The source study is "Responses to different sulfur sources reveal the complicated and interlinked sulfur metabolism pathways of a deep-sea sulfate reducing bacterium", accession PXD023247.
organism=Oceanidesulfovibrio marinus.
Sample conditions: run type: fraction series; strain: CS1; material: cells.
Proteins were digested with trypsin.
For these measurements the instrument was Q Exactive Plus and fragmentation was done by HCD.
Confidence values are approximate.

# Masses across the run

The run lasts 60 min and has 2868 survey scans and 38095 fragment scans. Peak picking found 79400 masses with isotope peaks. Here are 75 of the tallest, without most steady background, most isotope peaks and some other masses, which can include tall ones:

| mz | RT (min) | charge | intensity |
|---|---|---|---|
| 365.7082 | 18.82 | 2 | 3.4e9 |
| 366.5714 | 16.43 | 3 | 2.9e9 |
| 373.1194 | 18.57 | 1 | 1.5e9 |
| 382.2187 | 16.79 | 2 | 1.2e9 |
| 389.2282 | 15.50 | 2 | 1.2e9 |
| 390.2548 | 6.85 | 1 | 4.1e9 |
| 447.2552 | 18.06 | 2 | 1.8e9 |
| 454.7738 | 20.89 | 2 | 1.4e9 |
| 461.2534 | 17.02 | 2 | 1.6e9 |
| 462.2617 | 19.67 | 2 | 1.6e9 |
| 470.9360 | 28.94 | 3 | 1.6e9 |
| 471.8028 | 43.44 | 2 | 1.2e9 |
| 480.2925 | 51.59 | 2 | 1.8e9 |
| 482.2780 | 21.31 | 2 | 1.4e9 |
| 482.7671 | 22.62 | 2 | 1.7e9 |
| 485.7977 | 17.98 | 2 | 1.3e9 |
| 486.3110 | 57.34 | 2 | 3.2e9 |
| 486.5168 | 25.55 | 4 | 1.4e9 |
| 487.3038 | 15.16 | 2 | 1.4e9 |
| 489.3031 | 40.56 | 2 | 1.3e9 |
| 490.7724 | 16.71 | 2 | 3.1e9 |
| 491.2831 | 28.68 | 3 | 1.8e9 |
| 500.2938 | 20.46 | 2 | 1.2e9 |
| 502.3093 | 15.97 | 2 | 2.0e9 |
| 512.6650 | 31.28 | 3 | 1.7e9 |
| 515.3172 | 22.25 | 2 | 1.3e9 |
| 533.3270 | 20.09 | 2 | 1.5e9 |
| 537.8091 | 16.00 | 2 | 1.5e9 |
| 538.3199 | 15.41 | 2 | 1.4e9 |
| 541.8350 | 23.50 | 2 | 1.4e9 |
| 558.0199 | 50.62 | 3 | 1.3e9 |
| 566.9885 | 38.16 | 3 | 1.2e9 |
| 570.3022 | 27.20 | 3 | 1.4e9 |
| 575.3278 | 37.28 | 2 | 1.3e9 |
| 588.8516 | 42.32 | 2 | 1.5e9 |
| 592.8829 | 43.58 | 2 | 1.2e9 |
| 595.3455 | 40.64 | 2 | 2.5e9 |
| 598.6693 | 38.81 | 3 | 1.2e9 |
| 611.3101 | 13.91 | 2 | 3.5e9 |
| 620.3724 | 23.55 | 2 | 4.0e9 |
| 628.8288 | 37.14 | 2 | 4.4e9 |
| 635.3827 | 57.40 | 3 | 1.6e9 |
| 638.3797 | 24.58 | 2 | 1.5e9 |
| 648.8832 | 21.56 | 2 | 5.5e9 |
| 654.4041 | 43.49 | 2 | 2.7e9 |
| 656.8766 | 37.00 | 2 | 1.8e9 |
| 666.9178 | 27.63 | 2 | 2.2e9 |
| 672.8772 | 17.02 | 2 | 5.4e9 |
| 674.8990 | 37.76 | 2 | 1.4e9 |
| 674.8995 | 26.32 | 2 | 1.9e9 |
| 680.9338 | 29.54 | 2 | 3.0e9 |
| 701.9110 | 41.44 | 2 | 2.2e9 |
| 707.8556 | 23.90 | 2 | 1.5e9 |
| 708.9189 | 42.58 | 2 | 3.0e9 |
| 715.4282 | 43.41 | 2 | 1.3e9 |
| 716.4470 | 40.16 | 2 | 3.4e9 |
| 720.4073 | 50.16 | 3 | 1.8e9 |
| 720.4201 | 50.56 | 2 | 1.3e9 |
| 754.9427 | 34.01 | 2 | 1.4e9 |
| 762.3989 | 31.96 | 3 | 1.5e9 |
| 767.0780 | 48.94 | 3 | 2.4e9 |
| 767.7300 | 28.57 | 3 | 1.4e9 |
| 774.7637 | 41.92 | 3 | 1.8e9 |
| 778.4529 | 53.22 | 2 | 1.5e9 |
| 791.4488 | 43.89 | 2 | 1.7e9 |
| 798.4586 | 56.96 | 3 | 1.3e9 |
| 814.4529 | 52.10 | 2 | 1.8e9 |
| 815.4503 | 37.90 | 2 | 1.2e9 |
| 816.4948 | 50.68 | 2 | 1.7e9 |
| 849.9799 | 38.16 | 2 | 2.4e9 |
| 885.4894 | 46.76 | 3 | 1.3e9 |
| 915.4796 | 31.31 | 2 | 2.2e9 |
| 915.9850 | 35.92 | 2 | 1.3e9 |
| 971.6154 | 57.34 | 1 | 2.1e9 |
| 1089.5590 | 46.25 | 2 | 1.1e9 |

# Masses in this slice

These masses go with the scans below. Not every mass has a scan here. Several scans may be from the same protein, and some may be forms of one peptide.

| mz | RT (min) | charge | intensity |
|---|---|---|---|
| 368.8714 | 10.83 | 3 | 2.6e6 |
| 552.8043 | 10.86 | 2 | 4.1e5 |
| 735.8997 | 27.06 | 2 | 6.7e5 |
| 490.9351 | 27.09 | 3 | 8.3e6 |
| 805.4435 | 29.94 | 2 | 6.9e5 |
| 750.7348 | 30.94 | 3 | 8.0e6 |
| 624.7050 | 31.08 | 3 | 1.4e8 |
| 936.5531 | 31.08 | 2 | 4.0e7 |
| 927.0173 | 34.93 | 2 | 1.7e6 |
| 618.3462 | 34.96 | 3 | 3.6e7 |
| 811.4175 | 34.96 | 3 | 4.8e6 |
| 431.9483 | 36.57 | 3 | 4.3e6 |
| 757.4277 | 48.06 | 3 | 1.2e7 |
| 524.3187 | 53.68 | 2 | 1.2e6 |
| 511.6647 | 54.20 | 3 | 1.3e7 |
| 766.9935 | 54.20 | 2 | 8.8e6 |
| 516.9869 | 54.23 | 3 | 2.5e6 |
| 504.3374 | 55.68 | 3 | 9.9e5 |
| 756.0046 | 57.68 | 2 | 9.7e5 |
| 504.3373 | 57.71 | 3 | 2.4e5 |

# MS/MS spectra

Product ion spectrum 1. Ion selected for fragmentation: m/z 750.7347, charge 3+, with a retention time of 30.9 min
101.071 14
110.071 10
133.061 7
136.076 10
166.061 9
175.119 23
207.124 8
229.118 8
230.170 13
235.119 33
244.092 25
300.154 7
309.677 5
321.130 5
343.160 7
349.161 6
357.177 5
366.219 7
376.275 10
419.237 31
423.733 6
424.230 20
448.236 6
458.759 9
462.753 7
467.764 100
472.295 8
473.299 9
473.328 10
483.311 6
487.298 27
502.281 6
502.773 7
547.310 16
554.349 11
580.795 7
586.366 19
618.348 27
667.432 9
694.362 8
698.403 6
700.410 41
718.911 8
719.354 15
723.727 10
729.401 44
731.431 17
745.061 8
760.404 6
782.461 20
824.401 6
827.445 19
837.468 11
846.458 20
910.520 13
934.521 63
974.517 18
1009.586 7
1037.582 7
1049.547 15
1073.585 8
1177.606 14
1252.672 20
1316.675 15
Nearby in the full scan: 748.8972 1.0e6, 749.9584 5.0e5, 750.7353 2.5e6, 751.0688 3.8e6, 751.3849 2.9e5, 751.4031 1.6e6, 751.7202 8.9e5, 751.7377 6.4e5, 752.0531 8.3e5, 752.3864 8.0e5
Ions assigned: y1 at 175.119 | y5 at 487.298 | y6 at 586.366 | y7 at 700.410 | y8 at 837.468 | y8(2+) at 419.237 | y9 at 934.521 | y9(2+) at 467.764 | y10 at 1049.547 | y11 at 1177.606 | b3 at 547.310 | b4 at 618.348 | b5 at 731.431 | b6 at 846.458 | b7 at 974.517 | b8 at 1073.585 | b10 at 1316.675 | y11-17(2+) at 580.795 | y13-17(2+) at 694.362 | b3-64 at 483.311 | b4-64 at 554.349 | b5-64 at 667.432 | b6-64 at 782.461 | b7-64 at 910.520 | b8-64 at 1009.586 | b10-64 at 1252.672 | b13-17(2+) at 824.401 | prec-64(3+) at 729.401 | prec-17(3+) at 745.061 | internal PH-28 at 207.124 | internal LD at 229.118 | internal PH at 235.119 | internal DQ at 244.092 | internal ALD at 300.154 | internal DQV at 343.160 | internal PHN at 349.161 | internal LDQ at 357.177 | immonium Q at 101.071 | immonium H at 110.071 | cleaved tag at 230.170
Proposed peptide: [TMT6plex]-M[Oxidation]AVALDQVQDPHNVGALAR
Assignment confidence: 99%
Source protein: RNA methyltransferase (E8L03_14230, A0ABX6NIY7)
Further peaks fit a co-eluting peptide: [TMT6plex]-GNTPVEPLYTQDDAM[Oxidation]K[TMT6plex]/3 at m/z 751.72, with y1 at 376.275 | b3 at 502.281 | b5 at 698.403 | b6 at 827.445 | b8 at 1037.582

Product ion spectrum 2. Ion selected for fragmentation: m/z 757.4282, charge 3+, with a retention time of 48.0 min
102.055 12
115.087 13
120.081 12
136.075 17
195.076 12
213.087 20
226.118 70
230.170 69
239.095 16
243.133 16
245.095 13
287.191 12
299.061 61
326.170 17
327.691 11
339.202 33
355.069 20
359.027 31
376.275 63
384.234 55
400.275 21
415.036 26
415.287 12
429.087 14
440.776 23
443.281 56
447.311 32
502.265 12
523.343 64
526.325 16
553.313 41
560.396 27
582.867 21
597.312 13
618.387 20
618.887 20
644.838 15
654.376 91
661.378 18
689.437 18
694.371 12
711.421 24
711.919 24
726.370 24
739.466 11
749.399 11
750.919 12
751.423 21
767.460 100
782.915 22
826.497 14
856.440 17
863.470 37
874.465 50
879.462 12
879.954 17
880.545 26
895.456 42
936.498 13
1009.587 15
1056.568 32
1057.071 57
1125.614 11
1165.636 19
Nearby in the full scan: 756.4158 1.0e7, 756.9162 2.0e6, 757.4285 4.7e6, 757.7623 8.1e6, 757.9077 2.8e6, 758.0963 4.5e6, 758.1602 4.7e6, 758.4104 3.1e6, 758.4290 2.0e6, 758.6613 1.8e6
Ions assigned: y1 at 376.275 | y2 at 523.343 | y5 at 856.440 | y8 at 1165.636 | y9(2+) at 661.378 | y13(2+) at 879.462 | b1 at 287.191 | b2 at 400.275 | b8(2+) at 553.313 | b12(2+) at 751.423 | b14(2+) at 874.465 | immonium E at 102.055 | immonium F at 120.081 | immonium Y at 136.075 | cleaved tag at 230.170
Proposed peptide: [TMT6plex]-GILGYSERPLVSMDFK[TMT6plex]
Assignment confidence: 99%
Source protein: Glyceraldehyde-3-phosphate dehydrogenase (gap, A0A6P1ZJK8)

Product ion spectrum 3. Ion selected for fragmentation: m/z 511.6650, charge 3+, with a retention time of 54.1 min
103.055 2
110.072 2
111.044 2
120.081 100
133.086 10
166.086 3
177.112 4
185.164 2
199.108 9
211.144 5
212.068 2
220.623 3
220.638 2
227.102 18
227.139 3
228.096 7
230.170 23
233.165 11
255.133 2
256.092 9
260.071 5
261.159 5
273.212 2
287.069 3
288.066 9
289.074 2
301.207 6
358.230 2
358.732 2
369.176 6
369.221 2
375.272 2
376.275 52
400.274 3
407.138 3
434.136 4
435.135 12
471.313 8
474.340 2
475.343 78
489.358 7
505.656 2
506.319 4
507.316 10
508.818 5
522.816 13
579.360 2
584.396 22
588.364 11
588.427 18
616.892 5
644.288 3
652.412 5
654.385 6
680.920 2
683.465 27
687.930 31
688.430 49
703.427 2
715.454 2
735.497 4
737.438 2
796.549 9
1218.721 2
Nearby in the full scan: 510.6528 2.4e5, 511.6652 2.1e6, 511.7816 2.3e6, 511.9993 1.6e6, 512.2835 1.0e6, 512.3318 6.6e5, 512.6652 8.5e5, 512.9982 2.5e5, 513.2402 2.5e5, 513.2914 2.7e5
Ions assigned: y1 at 376.275 | y2 at 489.358 | y4 at 737.438 | y4(2+) at 369.221 | y9(2+) at 616.892 | b1 at 301.207 | b2 at 400.274 | b3 at 471.313 | b4 at 584.396 | b5 at 683.465 | b6 at 796.549 | a1 at 273.212 | prec-18(3+) at 505.656 | cleaved tag at 230.170
Proposed peptide: [TMT6plex]-AVALVLPELK[TMT6plex] + a sodium ion in place of a proton (+21.982 Da) (site open)
Assignment confidence: 90%
Source protein: Glyceraldehyde-3-phosphate dehydrogenase (gap, A0A6P1ZJK8)

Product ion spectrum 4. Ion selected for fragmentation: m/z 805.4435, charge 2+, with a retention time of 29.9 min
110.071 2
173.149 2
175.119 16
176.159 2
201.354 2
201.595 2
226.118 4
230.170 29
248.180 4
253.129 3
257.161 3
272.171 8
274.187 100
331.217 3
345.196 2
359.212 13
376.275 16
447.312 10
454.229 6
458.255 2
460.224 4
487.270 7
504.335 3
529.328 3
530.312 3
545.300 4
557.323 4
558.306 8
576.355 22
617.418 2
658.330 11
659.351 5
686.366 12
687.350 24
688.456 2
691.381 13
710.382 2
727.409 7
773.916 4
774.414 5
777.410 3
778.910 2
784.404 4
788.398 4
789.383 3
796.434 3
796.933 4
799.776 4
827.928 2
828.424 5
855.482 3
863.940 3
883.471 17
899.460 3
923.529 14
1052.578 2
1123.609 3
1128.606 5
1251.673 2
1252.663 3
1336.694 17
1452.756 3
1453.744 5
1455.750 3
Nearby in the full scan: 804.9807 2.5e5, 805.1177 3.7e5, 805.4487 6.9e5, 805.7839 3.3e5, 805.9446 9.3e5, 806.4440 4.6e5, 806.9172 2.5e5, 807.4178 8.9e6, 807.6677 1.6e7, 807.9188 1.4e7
Ions assigned: y1 at 175.119 | y2 at 274.187 | y7 at 727.409 | y9 at 923.529 | y10 at 1052.578 | y11 at 1123.609 | y12 at 1251.673 | b1 at 359.212 | b2 at 487.270 | b3 at 558.306 | b4 at 687.350 | b5 at 784.404 | b6 at 883.471 | b11 at 1336.694 | y2-17 at 257.161 | y7-17 at 710.382 | a1 at 331.217 | a3 at 530.312 | a4 at 659.351 | prec-18(2+) at 796.434 | prec-17(2+) at 796.933 | internal PGA at 226.118 | internal PGALD at 454.229 | cleaved tag at 230.170
Proposed peptide: [TMT6plex]-EQAEPVPGALDVR
Assignment confidence: 99%
Source protein: Dephospho-CoA kinase (coaE, A0ABX6NB21)

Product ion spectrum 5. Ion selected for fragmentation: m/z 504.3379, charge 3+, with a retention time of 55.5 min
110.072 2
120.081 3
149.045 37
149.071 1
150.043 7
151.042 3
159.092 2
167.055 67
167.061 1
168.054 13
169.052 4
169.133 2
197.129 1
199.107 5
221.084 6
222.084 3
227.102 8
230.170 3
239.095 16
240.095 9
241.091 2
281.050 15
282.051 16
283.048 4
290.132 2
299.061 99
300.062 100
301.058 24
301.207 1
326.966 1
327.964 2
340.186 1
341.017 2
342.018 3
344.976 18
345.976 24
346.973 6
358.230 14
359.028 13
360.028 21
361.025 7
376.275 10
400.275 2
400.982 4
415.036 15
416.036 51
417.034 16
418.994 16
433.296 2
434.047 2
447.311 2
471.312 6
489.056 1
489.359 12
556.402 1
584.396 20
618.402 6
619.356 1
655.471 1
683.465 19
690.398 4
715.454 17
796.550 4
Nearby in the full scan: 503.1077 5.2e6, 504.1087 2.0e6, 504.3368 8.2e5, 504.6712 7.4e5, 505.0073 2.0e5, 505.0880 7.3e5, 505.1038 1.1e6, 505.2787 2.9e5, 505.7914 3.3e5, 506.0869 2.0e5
Against scan 3, this peptide measures about 21.98 Da lighter. The peaks in common include scan 3's b1, b2, b3, b4, b5, b6, y1 and y2. Shifted by that mass, divided by the ion's charge: that scan's y4 to 715.454, y4(2+) to 358.230.
Ions assigned: y1 at 376.275 | y2 at 489.359 | y3 at 618.402 | y4 at 715.454 | y4(2+) at 358.230 | b1 at 301.207 | b2 at 400.275 | b3 at 471.312 | b4 at 584.396 | b5 at 683.465 | b6 at 796.550 | a4 at 556.402 | a5 at 655.471 | cleaved tag at 230.170
Proposed peptide: [TMT6plex]-AVALVLPELK[TMT6plex]
Assignment confidence: 90%
Source protein: Glyceraldehyde-3-phosphate dehydrogenase (gap, A0A6P1ZJK8)

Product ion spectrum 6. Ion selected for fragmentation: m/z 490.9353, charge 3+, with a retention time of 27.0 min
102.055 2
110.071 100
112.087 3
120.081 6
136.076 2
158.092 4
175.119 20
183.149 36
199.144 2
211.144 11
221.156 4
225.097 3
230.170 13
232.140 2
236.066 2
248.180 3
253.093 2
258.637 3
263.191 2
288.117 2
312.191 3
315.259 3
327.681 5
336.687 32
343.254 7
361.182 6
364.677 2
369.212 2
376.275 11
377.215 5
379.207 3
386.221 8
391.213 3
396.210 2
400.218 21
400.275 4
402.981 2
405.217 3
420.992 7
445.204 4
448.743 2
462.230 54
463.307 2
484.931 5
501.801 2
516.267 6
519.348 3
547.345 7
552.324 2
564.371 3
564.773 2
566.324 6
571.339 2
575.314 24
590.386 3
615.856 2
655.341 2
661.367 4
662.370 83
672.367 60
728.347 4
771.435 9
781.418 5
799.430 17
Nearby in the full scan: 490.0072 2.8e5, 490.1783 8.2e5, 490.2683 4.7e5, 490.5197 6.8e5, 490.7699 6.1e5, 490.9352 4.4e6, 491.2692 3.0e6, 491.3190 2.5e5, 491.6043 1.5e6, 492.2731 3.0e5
Ions assigned: y1 at 175.119 | y3 at 361.182 | y4 at 462.230 | y5 at 575.314 | y6 at 672.367 | y6(2+) at 336.687 | y7(2+) at 405.217 | y10(2+) at 564.773 | b1 at 343.254 | b2 at 400.275 | b3 at 547.345 | b4 at 662.370 | b5 at 799.430 | b5(2+) at 400.218 | b6(2+) at 448.743 | y1-17 at 158.092 | y4-17 at 445.204 | y6-17 at 655.341 | y6-18(2+) at 327.681 | y7-18(2+) at 396.210 | b5-18 at 781.418 | b5-18(2+) at 391.213 | a1 at 315.259 | a3 at 519.348 | a5 at 771.435 | prec-18(3+) at 484.931 | internal PI-28 at 183.149 | internal PI at 211.144 | internal DH-28 at 225.097 | internal DH at 253.093 | internal TGE at 288.117 | internal PIT at 312.191 | internal PITG at 369.212 | immonium E at 102.055 | immonium H at 110.071 | immonium R-17 at 112.087 | immonium F at 120.081 | cleaved tag at 230.170
Proposed peptide: [TMT6plex]-IGFDHPITGER
Assignment confidence: 99%
Source protein: Dephospho-CoA kinase (coaE, A0ABX6NB21)

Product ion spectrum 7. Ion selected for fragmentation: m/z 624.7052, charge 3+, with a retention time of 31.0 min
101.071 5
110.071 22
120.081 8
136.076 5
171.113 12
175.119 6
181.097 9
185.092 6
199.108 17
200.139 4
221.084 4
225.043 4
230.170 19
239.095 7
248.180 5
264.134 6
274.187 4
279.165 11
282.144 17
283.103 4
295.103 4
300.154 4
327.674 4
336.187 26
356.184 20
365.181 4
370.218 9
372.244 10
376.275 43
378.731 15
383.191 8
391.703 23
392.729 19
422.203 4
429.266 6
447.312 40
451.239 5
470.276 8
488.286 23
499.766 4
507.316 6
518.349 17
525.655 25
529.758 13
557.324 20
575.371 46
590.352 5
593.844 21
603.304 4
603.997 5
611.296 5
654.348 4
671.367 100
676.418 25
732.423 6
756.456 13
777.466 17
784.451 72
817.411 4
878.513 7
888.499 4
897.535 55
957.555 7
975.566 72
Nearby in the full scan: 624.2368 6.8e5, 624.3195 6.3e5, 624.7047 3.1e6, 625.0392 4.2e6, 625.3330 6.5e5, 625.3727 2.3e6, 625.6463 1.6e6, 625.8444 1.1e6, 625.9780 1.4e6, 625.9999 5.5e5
Ions assigned: y1 at 376.275 | y2 at 447.312 | y3 at 518.349 | y4 at 575.371 | y5 at 676.418 | y6 at 777.466 | y7 at 878.513 | y8 at 975.566 | y8(2+) at 488.286 | b2 at 372.244 | b3 at 429.266 | b4 at 557.324 | b5 at 671.367 | b6 at 784.451 | b7 at 897.535 | y8-18 at 957.555 | a6 at 756.456 | internal PT-28 at 171.113 | internal PT-18 at 181.097 | internal PT at 199.108 | internal PTT-18 at 282.144 | internal PTT at 300.154 | immonium Q at 101.071 | cleaved tag at 230.170
Proposed peptide: [TMT6plex]-AAGQNIIPTTTGAAK[TMT6plex]
Assignment confidence: 99%
Source protein: Glyceraldehyde-3-phosphate dehydrogenase (gap, A0A6P1ZJK8)

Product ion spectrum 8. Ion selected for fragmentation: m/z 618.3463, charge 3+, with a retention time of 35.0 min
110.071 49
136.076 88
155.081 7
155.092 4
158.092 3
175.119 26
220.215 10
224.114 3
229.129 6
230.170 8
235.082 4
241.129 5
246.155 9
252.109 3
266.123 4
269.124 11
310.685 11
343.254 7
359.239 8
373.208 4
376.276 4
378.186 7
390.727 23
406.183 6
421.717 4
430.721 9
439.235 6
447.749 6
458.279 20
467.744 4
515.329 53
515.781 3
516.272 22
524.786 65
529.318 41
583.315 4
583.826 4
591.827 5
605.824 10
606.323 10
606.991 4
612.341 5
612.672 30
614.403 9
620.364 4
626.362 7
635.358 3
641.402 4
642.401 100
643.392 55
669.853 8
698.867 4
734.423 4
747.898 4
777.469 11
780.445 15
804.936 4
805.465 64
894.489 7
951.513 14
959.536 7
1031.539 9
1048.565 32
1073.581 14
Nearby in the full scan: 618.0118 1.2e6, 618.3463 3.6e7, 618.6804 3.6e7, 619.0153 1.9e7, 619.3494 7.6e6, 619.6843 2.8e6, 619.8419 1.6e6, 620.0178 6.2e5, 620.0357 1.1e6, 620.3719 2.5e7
Ions assigned: y1 at 175.119 | y2 at 246.155 | y3 at 359.239 | y5 at 515.329 | y6 at 643.392 | y7 at 780.445 | y7(2+) at 390.727 | y8 at 894.489 | y8(2+) at 447.749 | y9 at 951.513 | y10 at 1048.565 | y10(2+) at 524.786 | b1 at 343.254 | b2 at 458.279 | b3 at 529.318 | b4 at 642.401 | b5 at 805.465 | b7 at 959.536 | b8 at 1073.581 | b9(2+) at 605.824 | b10(2+) at 669.853 | b12(2+) at 747.898 | y1-17 at 158.092 | y2-17 at 229.129 | y6-17 at 626.362 | y8-17(2+) at 439.235 | y9-17(2+) at 467.744 | y10-17 at 1031.539 | y10-17(2+) at 516.272 | a4 at 614.403 | a5 at 777.469 | prec-18(3+) at 612.341 | prec-17(3+) at 612.672 | internal PG at 155.081 | internal NH-28 at 224.114 | internal NH at 252.109 | internal HQ at 266.123 | internal PGN at 269.124 | internal PGNH at 406.183 | immonium H at 110.071 | immonium Y at 136.076 | cleaved tag at 230.170 | b9(2+) M+1 at 606.323
Proposed peptide: [TMT6plex]-LDALYPGNHQGVIAR
Assignment confidence: 99%
Source protein: RNA methyltransferase (E8L03_14230, A0ABX6NIY7)

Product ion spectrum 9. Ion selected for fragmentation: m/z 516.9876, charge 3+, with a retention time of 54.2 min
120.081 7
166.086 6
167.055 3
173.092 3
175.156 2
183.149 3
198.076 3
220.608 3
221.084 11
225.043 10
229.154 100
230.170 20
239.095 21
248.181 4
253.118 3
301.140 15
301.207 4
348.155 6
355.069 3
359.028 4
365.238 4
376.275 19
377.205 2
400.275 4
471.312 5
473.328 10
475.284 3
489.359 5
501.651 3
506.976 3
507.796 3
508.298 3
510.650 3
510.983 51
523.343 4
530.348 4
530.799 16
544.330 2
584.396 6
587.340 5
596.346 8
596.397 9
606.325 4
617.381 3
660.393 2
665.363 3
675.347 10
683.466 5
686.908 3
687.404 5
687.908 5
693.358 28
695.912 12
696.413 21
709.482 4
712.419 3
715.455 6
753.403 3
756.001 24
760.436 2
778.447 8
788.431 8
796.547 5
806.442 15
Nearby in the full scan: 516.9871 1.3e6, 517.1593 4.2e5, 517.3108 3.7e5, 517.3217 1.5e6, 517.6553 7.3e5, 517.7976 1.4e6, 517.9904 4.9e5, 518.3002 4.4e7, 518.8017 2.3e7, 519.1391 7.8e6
Relative to scan 5, this peptide measures about 37.95 Da heavier. Recurring here: that scan's b1, b2, b3, b4, b5, b6, y1 and y2. Moved by the same mass, divided by the ion's charge: that scan's y4 to 753.403, y4(2+) to 377.205.
Ions assigned: y1 at 376.275 | y2 at 489.359 | y4 at 753.403 | y4(2+) at 377.205 | b1 at 301.207 | b2 at 400.275 | b3 at 471.312 | b4 at 584.396 | b5 at 683.466 | b6 at 796.547 | prec-18(3+) at 510.983 | cleaved tag at 230.170
Proposed peptide: [TMT6plex]-AVALVLPELK[TMT6plex] + a calcium ion in place of two protons (+37.947 Da) (site open)
Assignment confidence: 75%
Close rivals: another sequence or form [25%]
Source protein: Glyceraldehyde-3-phosphate dehydrogenase (gap, A0A6P1ZJK8), if the peptide is right

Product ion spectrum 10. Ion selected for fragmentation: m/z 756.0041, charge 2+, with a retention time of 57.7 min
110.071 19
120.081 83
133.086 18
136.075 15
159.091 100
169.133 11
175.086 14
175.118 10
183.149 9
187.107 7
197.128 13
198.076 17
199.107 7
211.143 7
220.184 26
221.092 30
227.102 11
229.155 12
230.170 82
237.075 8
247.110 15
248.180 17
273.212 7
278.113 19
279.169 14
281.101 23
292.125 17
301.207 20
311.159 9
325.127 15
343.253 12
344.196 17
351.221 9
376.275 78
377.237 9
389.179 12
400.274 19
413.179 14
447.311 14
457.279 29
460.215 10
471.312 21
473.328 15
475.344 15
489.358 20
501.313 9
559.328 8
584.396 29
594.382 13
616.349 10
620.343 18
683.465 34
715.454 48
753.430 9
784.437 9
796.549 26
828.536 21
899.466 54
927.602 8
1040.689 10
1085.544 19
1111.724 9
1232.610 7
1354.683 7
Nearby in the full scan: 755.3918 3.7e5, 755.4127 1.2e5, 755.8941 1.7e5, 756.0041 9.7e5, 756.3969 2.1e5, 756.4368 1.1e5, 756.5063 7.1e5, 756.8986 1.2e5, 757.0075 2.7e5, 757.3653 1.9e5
The same neutral mass as scan 5, in a different charge state, but 2 min later. Shared peaks include that scan's b2, b3, b4, b5, b6, y1, y2 and y4.
Ions assigned: y1 at 376.275 | y2 at 489.358 | y4 at 715.454 | y5 at 828.536 | y6 at 927.602 | y7 at 1040.689 | y8 at 1111.724 | b1 at 301.207 | b2 at 400.274 | b3 at 471.312 | b4 at 584.396 | b5 at 683.465 | b6 at 796.549 | a1 at 273.212 | cleaved tag at 230.170
Proposed peptide: [TMT6plex]-AVALVLPELK[TMT6plex]
Assignment confidence: 99%
Source protein: Glyceraldehyde-3-phosphate dehydrogenase (gap, A0A6P1ZJK8)

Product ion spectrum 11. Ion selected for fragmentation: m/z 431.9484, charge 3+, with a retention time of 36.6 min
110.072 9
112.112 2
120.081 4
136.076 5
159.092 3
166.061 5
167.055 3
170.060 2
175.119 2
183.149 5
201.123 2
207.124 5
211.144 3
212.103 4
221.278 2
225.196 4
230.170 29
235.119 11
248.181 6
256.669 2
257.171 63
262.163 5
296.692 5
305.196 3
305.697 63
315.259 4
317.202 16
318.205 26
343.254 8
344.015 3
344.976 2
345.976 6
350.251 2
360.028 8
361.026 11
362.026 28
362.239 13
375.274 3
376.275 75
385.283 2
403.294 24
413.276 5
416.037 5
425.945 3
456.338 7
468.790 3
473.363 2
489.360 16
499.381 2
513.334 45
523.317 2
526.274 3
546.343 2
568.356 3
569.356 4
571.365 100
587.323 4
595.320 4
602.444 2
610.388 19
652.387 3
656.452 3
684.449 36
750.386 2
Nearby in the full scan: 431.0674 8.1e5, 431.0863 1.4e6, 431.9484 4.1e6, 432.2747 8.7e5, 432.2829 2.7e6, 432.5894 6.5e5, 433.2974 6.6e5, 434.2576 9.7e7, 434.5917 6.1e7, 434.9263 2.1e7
Ions assigned: y1 at 376.275 | y2 at 513.334 | y2(2+) at 257.171 | y3 at 610.388 | y3(2+) at 305.697 | y4(2+) at 362.239 | b1 at 343.254 | b2 at 456.338 | b3 at 571.365 | b4 at 684.449 | a1 at 315.259 | a4 at 656.452 | prec-18(3+) at 425.945 | internal LP-28 at 183.149 | internal PH-28 at 207.124 | internal LP at 211.144 | internal PH at 235.119 | immonium H at 110.072 | cleaved tag at 230.170
Proposed peptide: [TMT6plex]-ILDLPHK[TMT6plex]
Assignment confidence: 99%
Source protein: Glyceraldehyde-3-phosphate dehydrogenase (gap, A0A6P1ZJK8)

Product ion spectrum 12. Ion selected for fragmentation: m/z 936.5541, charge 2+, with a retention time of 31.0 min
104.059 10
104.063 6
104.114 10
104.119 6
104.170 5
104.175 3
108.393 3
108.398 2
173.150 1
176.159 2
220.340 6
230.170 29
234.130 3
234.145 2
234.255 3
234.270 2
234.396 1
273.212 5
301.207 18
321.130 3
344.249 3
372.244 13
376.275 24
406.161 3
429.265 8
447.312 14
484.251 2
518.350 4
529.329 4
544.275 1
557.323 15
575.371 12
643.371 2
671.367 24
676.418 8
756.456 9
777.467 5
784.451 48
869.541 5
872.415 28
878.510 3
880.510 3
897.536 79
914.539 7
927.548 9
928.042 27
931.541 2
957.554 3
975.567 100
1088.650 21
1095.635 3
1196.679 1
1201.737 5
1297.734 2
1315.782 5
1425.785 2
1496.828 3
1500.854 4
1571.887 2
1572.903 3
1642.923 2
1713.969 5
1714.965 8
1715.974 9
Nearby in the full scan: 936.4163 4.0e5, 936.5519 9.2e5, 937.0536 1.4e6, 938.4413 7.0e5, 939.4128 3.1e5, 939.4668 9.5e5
Same neutral mass as scan 7, in a different charge state and at about the same time. Shared peaks include that scan's y1, y2, y3, y4, y5, y6, y7 and y8.
Ions assigned: y1 at 376.275 | y2 at 447.312 | y3 at 518.350 | y4 at 575.371 | y5 at 676.418 | y6 at 777.467 | y7 at 878.510 | y8 at 975.567 | y9 at 1088.650 | y10 at 1201.737 | y11 at 1315.782 | y13 at 1500.854 | y14 at 1571.887 | b1 at 301.207 | b2 at 372.244 | b3 at 429.265 | b4 at 557.323 | b5 at 671.367 | b6 at 784.451 | b7 at 897.536 | b9 at 1095.635 | b10 at 1196.679 | b11 at 1297.734 | b13 at 1425.785 | b14 at 1496.828 | y8-18 at 957.554 | b7-17 at 880.510 | a1 at 273.212 | a2 at 344.249 | a4 at 529.329 | a5 at 643.371 | a6 at 756.456 | a7 at 869.541 | prec-18(2+) at 927.548 | prec-17(2+) at 928.042 | cleaved tag at 230.170 | y14 M+1 at 1572.903
Proposed peptide: [TMT6plex]-AAGQNIIPTTTGAAK[TMT6plex]
Assignment confidence: 99%
Source protein: Glyceraldehyde-3-phosphate dehydrogenase (gap, A0A6P1ZJK8)

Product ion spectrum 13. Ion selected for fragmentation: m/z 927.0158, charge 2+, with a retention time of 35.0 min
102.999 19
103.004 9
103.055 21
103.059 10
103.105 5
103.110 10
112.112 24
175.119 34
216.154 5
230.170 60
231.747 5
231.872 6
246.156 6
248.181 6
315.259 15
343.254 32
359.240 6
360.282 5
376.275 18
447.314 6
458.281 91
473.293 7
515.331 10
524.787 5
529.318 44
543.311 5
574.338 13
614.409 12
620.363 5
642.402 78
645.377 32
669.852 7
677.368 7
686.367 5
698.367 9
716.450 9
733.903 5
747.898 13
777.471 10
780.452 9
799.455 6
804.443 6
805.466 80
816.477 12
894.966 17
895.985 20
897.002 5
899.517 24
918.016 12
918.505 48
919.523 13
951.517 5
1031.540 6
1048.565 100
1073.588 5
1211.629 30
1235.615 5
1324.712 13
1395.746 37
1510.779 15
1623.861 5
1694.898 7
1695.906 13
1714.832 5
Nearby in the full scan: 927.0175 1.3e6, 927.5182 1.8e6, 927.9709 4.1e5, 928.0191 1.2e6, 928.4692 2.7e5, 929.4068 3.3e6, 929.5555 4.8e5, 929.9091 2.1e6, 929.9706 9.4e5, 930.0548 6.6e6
The same neutral mass as scan 8, at another charge and at about the same time. The peaks in common include scan 8's y1, y2, y3, y5, y7, y9, y10 and y10(2+).
Ions assigned: y1 at 175.119 | y2 at 246.156 | y3 at 359.240 | y5 at 515.331 | y7 at 780.452 | y9 at 951.517 | y10 at 1048.565 | y10(2+) at 524.787 | y11 at 1211.629 | y12 at 1324.712 | y14 at 1510.779 | b1 at 343.254 | b2 at 458.281 | b3 at 529.318 | b4 at 642.402 | b5 at 805.466 | b8 at 1073.588 | b10(2+) at 669.852 | b11(2+) at 698.367 | b12(2+) at 747.898 | b13(2+) at 804.443 | y10-17 at 1031.540 | a1 at 315.259 | a4 at 614.409 | a5 at 777.471 | prec-18(2+) at 918.016 | prec-17(2+) at 918.505 | cleaved tag at 230.170
Proposed peptide: [TMT6plex]-LDALYPGNHQGVIAR
Assignment confidence: 99%
Source protein: RNA methyltransferase (E8L03_14230, A0ABX6NIY7)

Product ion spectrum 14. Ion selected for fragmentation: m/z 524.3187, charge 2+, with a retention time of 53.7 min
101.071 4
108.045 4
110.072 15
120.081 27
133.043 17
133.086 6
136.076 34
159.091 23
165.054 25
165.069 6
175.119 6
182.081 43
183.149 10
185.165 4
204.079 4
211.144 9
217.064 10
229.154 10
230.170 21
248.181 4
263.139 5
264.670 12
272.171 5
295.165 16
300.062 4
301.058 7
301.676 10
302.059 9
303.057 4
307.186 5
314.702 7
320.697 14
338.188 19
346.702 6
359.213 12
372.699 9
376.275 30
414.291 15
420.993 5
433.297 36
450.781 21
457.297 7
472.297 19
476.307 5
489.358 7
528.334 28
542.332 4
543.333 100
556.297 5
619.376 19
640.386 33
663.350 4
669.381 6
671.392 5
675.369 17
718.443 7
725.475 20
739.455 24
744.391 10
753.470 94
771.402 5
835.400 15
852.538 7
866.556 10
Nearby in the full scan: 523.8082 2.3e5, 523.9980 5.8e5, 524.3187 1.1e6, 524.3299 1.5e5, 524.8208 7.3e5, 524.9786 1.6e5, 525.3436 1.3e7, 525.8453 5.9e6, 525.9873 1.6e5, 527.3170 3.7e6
Ions assigned: y1 at 182.081 | y2 at 295.165 | b1 at 359.213 | b2 at 472.297 | b3 at 543.333 | b4 at 640.386 | b5 at 753.470 | b6 at 866.556 | a5 at 725.475 | immonium Y at 136.076 | cleaved tag at 230.170
Proposed peptide: [TMT6plex]-ELAPLLY
Assignment confidence: 99%
Source protein: RNA methyltransferase (E8L03_14230, A0ABX6NIY7)

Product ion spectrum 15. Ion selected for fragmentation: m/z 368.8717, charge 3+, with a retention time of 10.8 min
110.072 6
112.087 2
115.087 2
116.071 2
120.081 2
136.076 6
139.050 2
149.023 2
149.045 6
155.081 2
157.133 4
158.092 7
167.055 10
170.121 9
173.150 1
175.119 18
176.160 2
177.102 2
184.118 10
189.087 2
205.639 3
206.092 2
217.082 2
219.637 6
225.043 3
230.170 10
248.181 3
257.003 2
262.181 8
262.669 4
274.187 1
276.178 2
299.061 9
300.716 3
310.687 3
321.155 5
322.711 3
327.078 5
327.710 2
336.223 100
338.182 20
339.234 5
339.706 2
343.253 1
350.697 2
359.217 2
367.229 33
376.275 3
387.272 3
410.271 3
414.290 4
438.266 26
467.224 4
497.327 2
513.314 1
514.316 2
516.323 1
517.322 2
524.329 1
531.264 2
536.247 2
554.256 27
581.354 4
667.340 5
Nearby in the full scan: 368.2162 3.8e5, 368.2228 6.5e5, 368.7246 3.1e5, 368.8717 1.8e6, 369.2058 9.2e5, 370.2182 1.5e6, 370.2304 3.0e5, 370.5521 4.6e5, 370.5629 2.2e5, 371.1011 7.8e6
Ions assigned: y1 at 175.119 | y2 at 338.182 | y3 at 467.224 | y4 at 554.256 | y5 at 667.340 | b1 at 367.229 | b1(2+) at 184.118 | b2 at 438.266 | b2(2+) at 219.637 | b3(2+) at 276.178 | y1-17 at 158.092 | y2-17 at 321.155 | y4-18 at 536.247 | b4-18(2+) at 310.687 | a1 at 339.234 | a2 at 410.271 | internal SE-28 at 189.087 | internal SE at 217.082 | immonium H at 110.072 | immonium R-17 at 112.087 | immonium Y at 136.076 | cleaved tag at 230.170
Proposed peptide: [TMT6plex]-HALSEYR
Assignment confidence: 99%
Source protein: Dephospho-CoA kinase (coaE, A0ABX6NB21)

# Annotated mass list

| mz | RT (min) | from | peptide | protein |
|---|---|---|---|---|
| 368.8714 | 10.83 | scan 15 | [TMT6plex]-HALSEYR | coaE |
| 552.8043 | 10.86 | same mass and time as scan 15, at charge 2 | [TMT6plex]-HALSEYR | coaE |
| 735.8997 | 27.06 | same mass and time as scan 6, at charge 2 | [TMT6plex]-IGFDHPITGER | coaE |
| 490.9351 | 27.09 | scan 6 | [TMT6plex]-IGFDHPITGER | coaE |
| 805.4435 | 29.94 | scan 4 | [TMT6plex]-EQAEPVPGALDVR | coaE |
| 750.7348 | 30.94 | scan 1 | [TMT6plex]-M[Oxidation]AVALDQVQDPHNVGALAR | RNA methyltransferase (A0ABX6NIY7) |
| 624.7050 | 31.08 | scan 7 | [TMT6plex]-AAGQNIIPTTTGAAK[TMT6plex] | gap |
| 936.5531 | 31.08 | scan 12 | [TMT6plex]-AAGQNIIPTTTGAAK[TMT6plex] | gap |
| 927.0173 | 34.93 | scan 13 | [TMT6plex]-LDALYPGNHQGVIAR | RNA methyltransferase (A0ABX6NIY7) |
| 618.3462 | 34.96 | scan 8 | [TMT6plex]-LDALYPGNHQGVIAR | RNA methyltransferase (A0ABX6NIY7) |
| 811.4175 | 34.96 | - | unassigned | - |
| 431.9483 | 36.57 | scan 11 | [TMT6plex]-ILDLPHK[TMT6plex] | gap |
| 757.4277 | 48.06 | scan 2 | [TMT6plex]-GILGYSERPLVSMDFK[TMT6plex] | gap |
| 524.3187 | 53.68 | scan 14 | [TMT6plex]-ELAPLLY | RNA methyltransferase (A0ABX6NIY7) |
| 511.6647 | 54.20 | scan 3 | [TMT6plex]-AVALVLPELK[TMT6plex] with a sodium ion in place of a proton (+21.982 Da); the site is not settled | gap |
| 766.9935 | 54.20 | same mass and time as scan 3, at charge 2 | [TMT6plex]-AVALVLPELK[TMT6plex] and a sodium ion in place of a proton (+21.982 Da), position not fixed by the fragments | gap |
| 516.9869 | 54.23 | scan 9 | [TMT6plex]-AVALVLPELK[TMT6plex], carrying a calcium ion in place of two protons (+37.947 Da) at an undetermined site (uncertain) | gap, if the peptide is right |
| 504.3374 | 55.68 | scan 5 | [TMT6plex]-AVALVLPELK[TMT6plex] | gap |
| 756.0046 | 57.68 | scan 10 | [TMT6plex]-AVALVLPELK[TMT6plex] | gap |
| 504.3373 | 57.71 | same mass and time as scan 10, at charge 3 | [TMT6plex]-AVALVLPELK[TMT6plex] | gap |

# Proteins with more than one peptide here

- Scans 1, 8, 13 and 14: 3 peptides of RNA methyltransferase (E8L03_14230, A0ABX6NIY7). These scans cover residues 46-52, 69-83 and 106-124 of its 258 residues.
- Scans 2, 3, 5, 7, 10, 11 and 12: 4 peptides of Glyceraldehyde-3-phosphate dehydrogenase (gap, A0A6P1ZJK8). These scans cover residues 190-196, 203-227 and 274-289 of its 338 residues. Scan 9 may belong here too.
- Scans 4, 6 and 15: 3 peptides of Dephospho-CoA kinase (coaE, A0ABX6NB21). These scans cover residues 91-103, 227-233 and 305-315 of its 559 residues.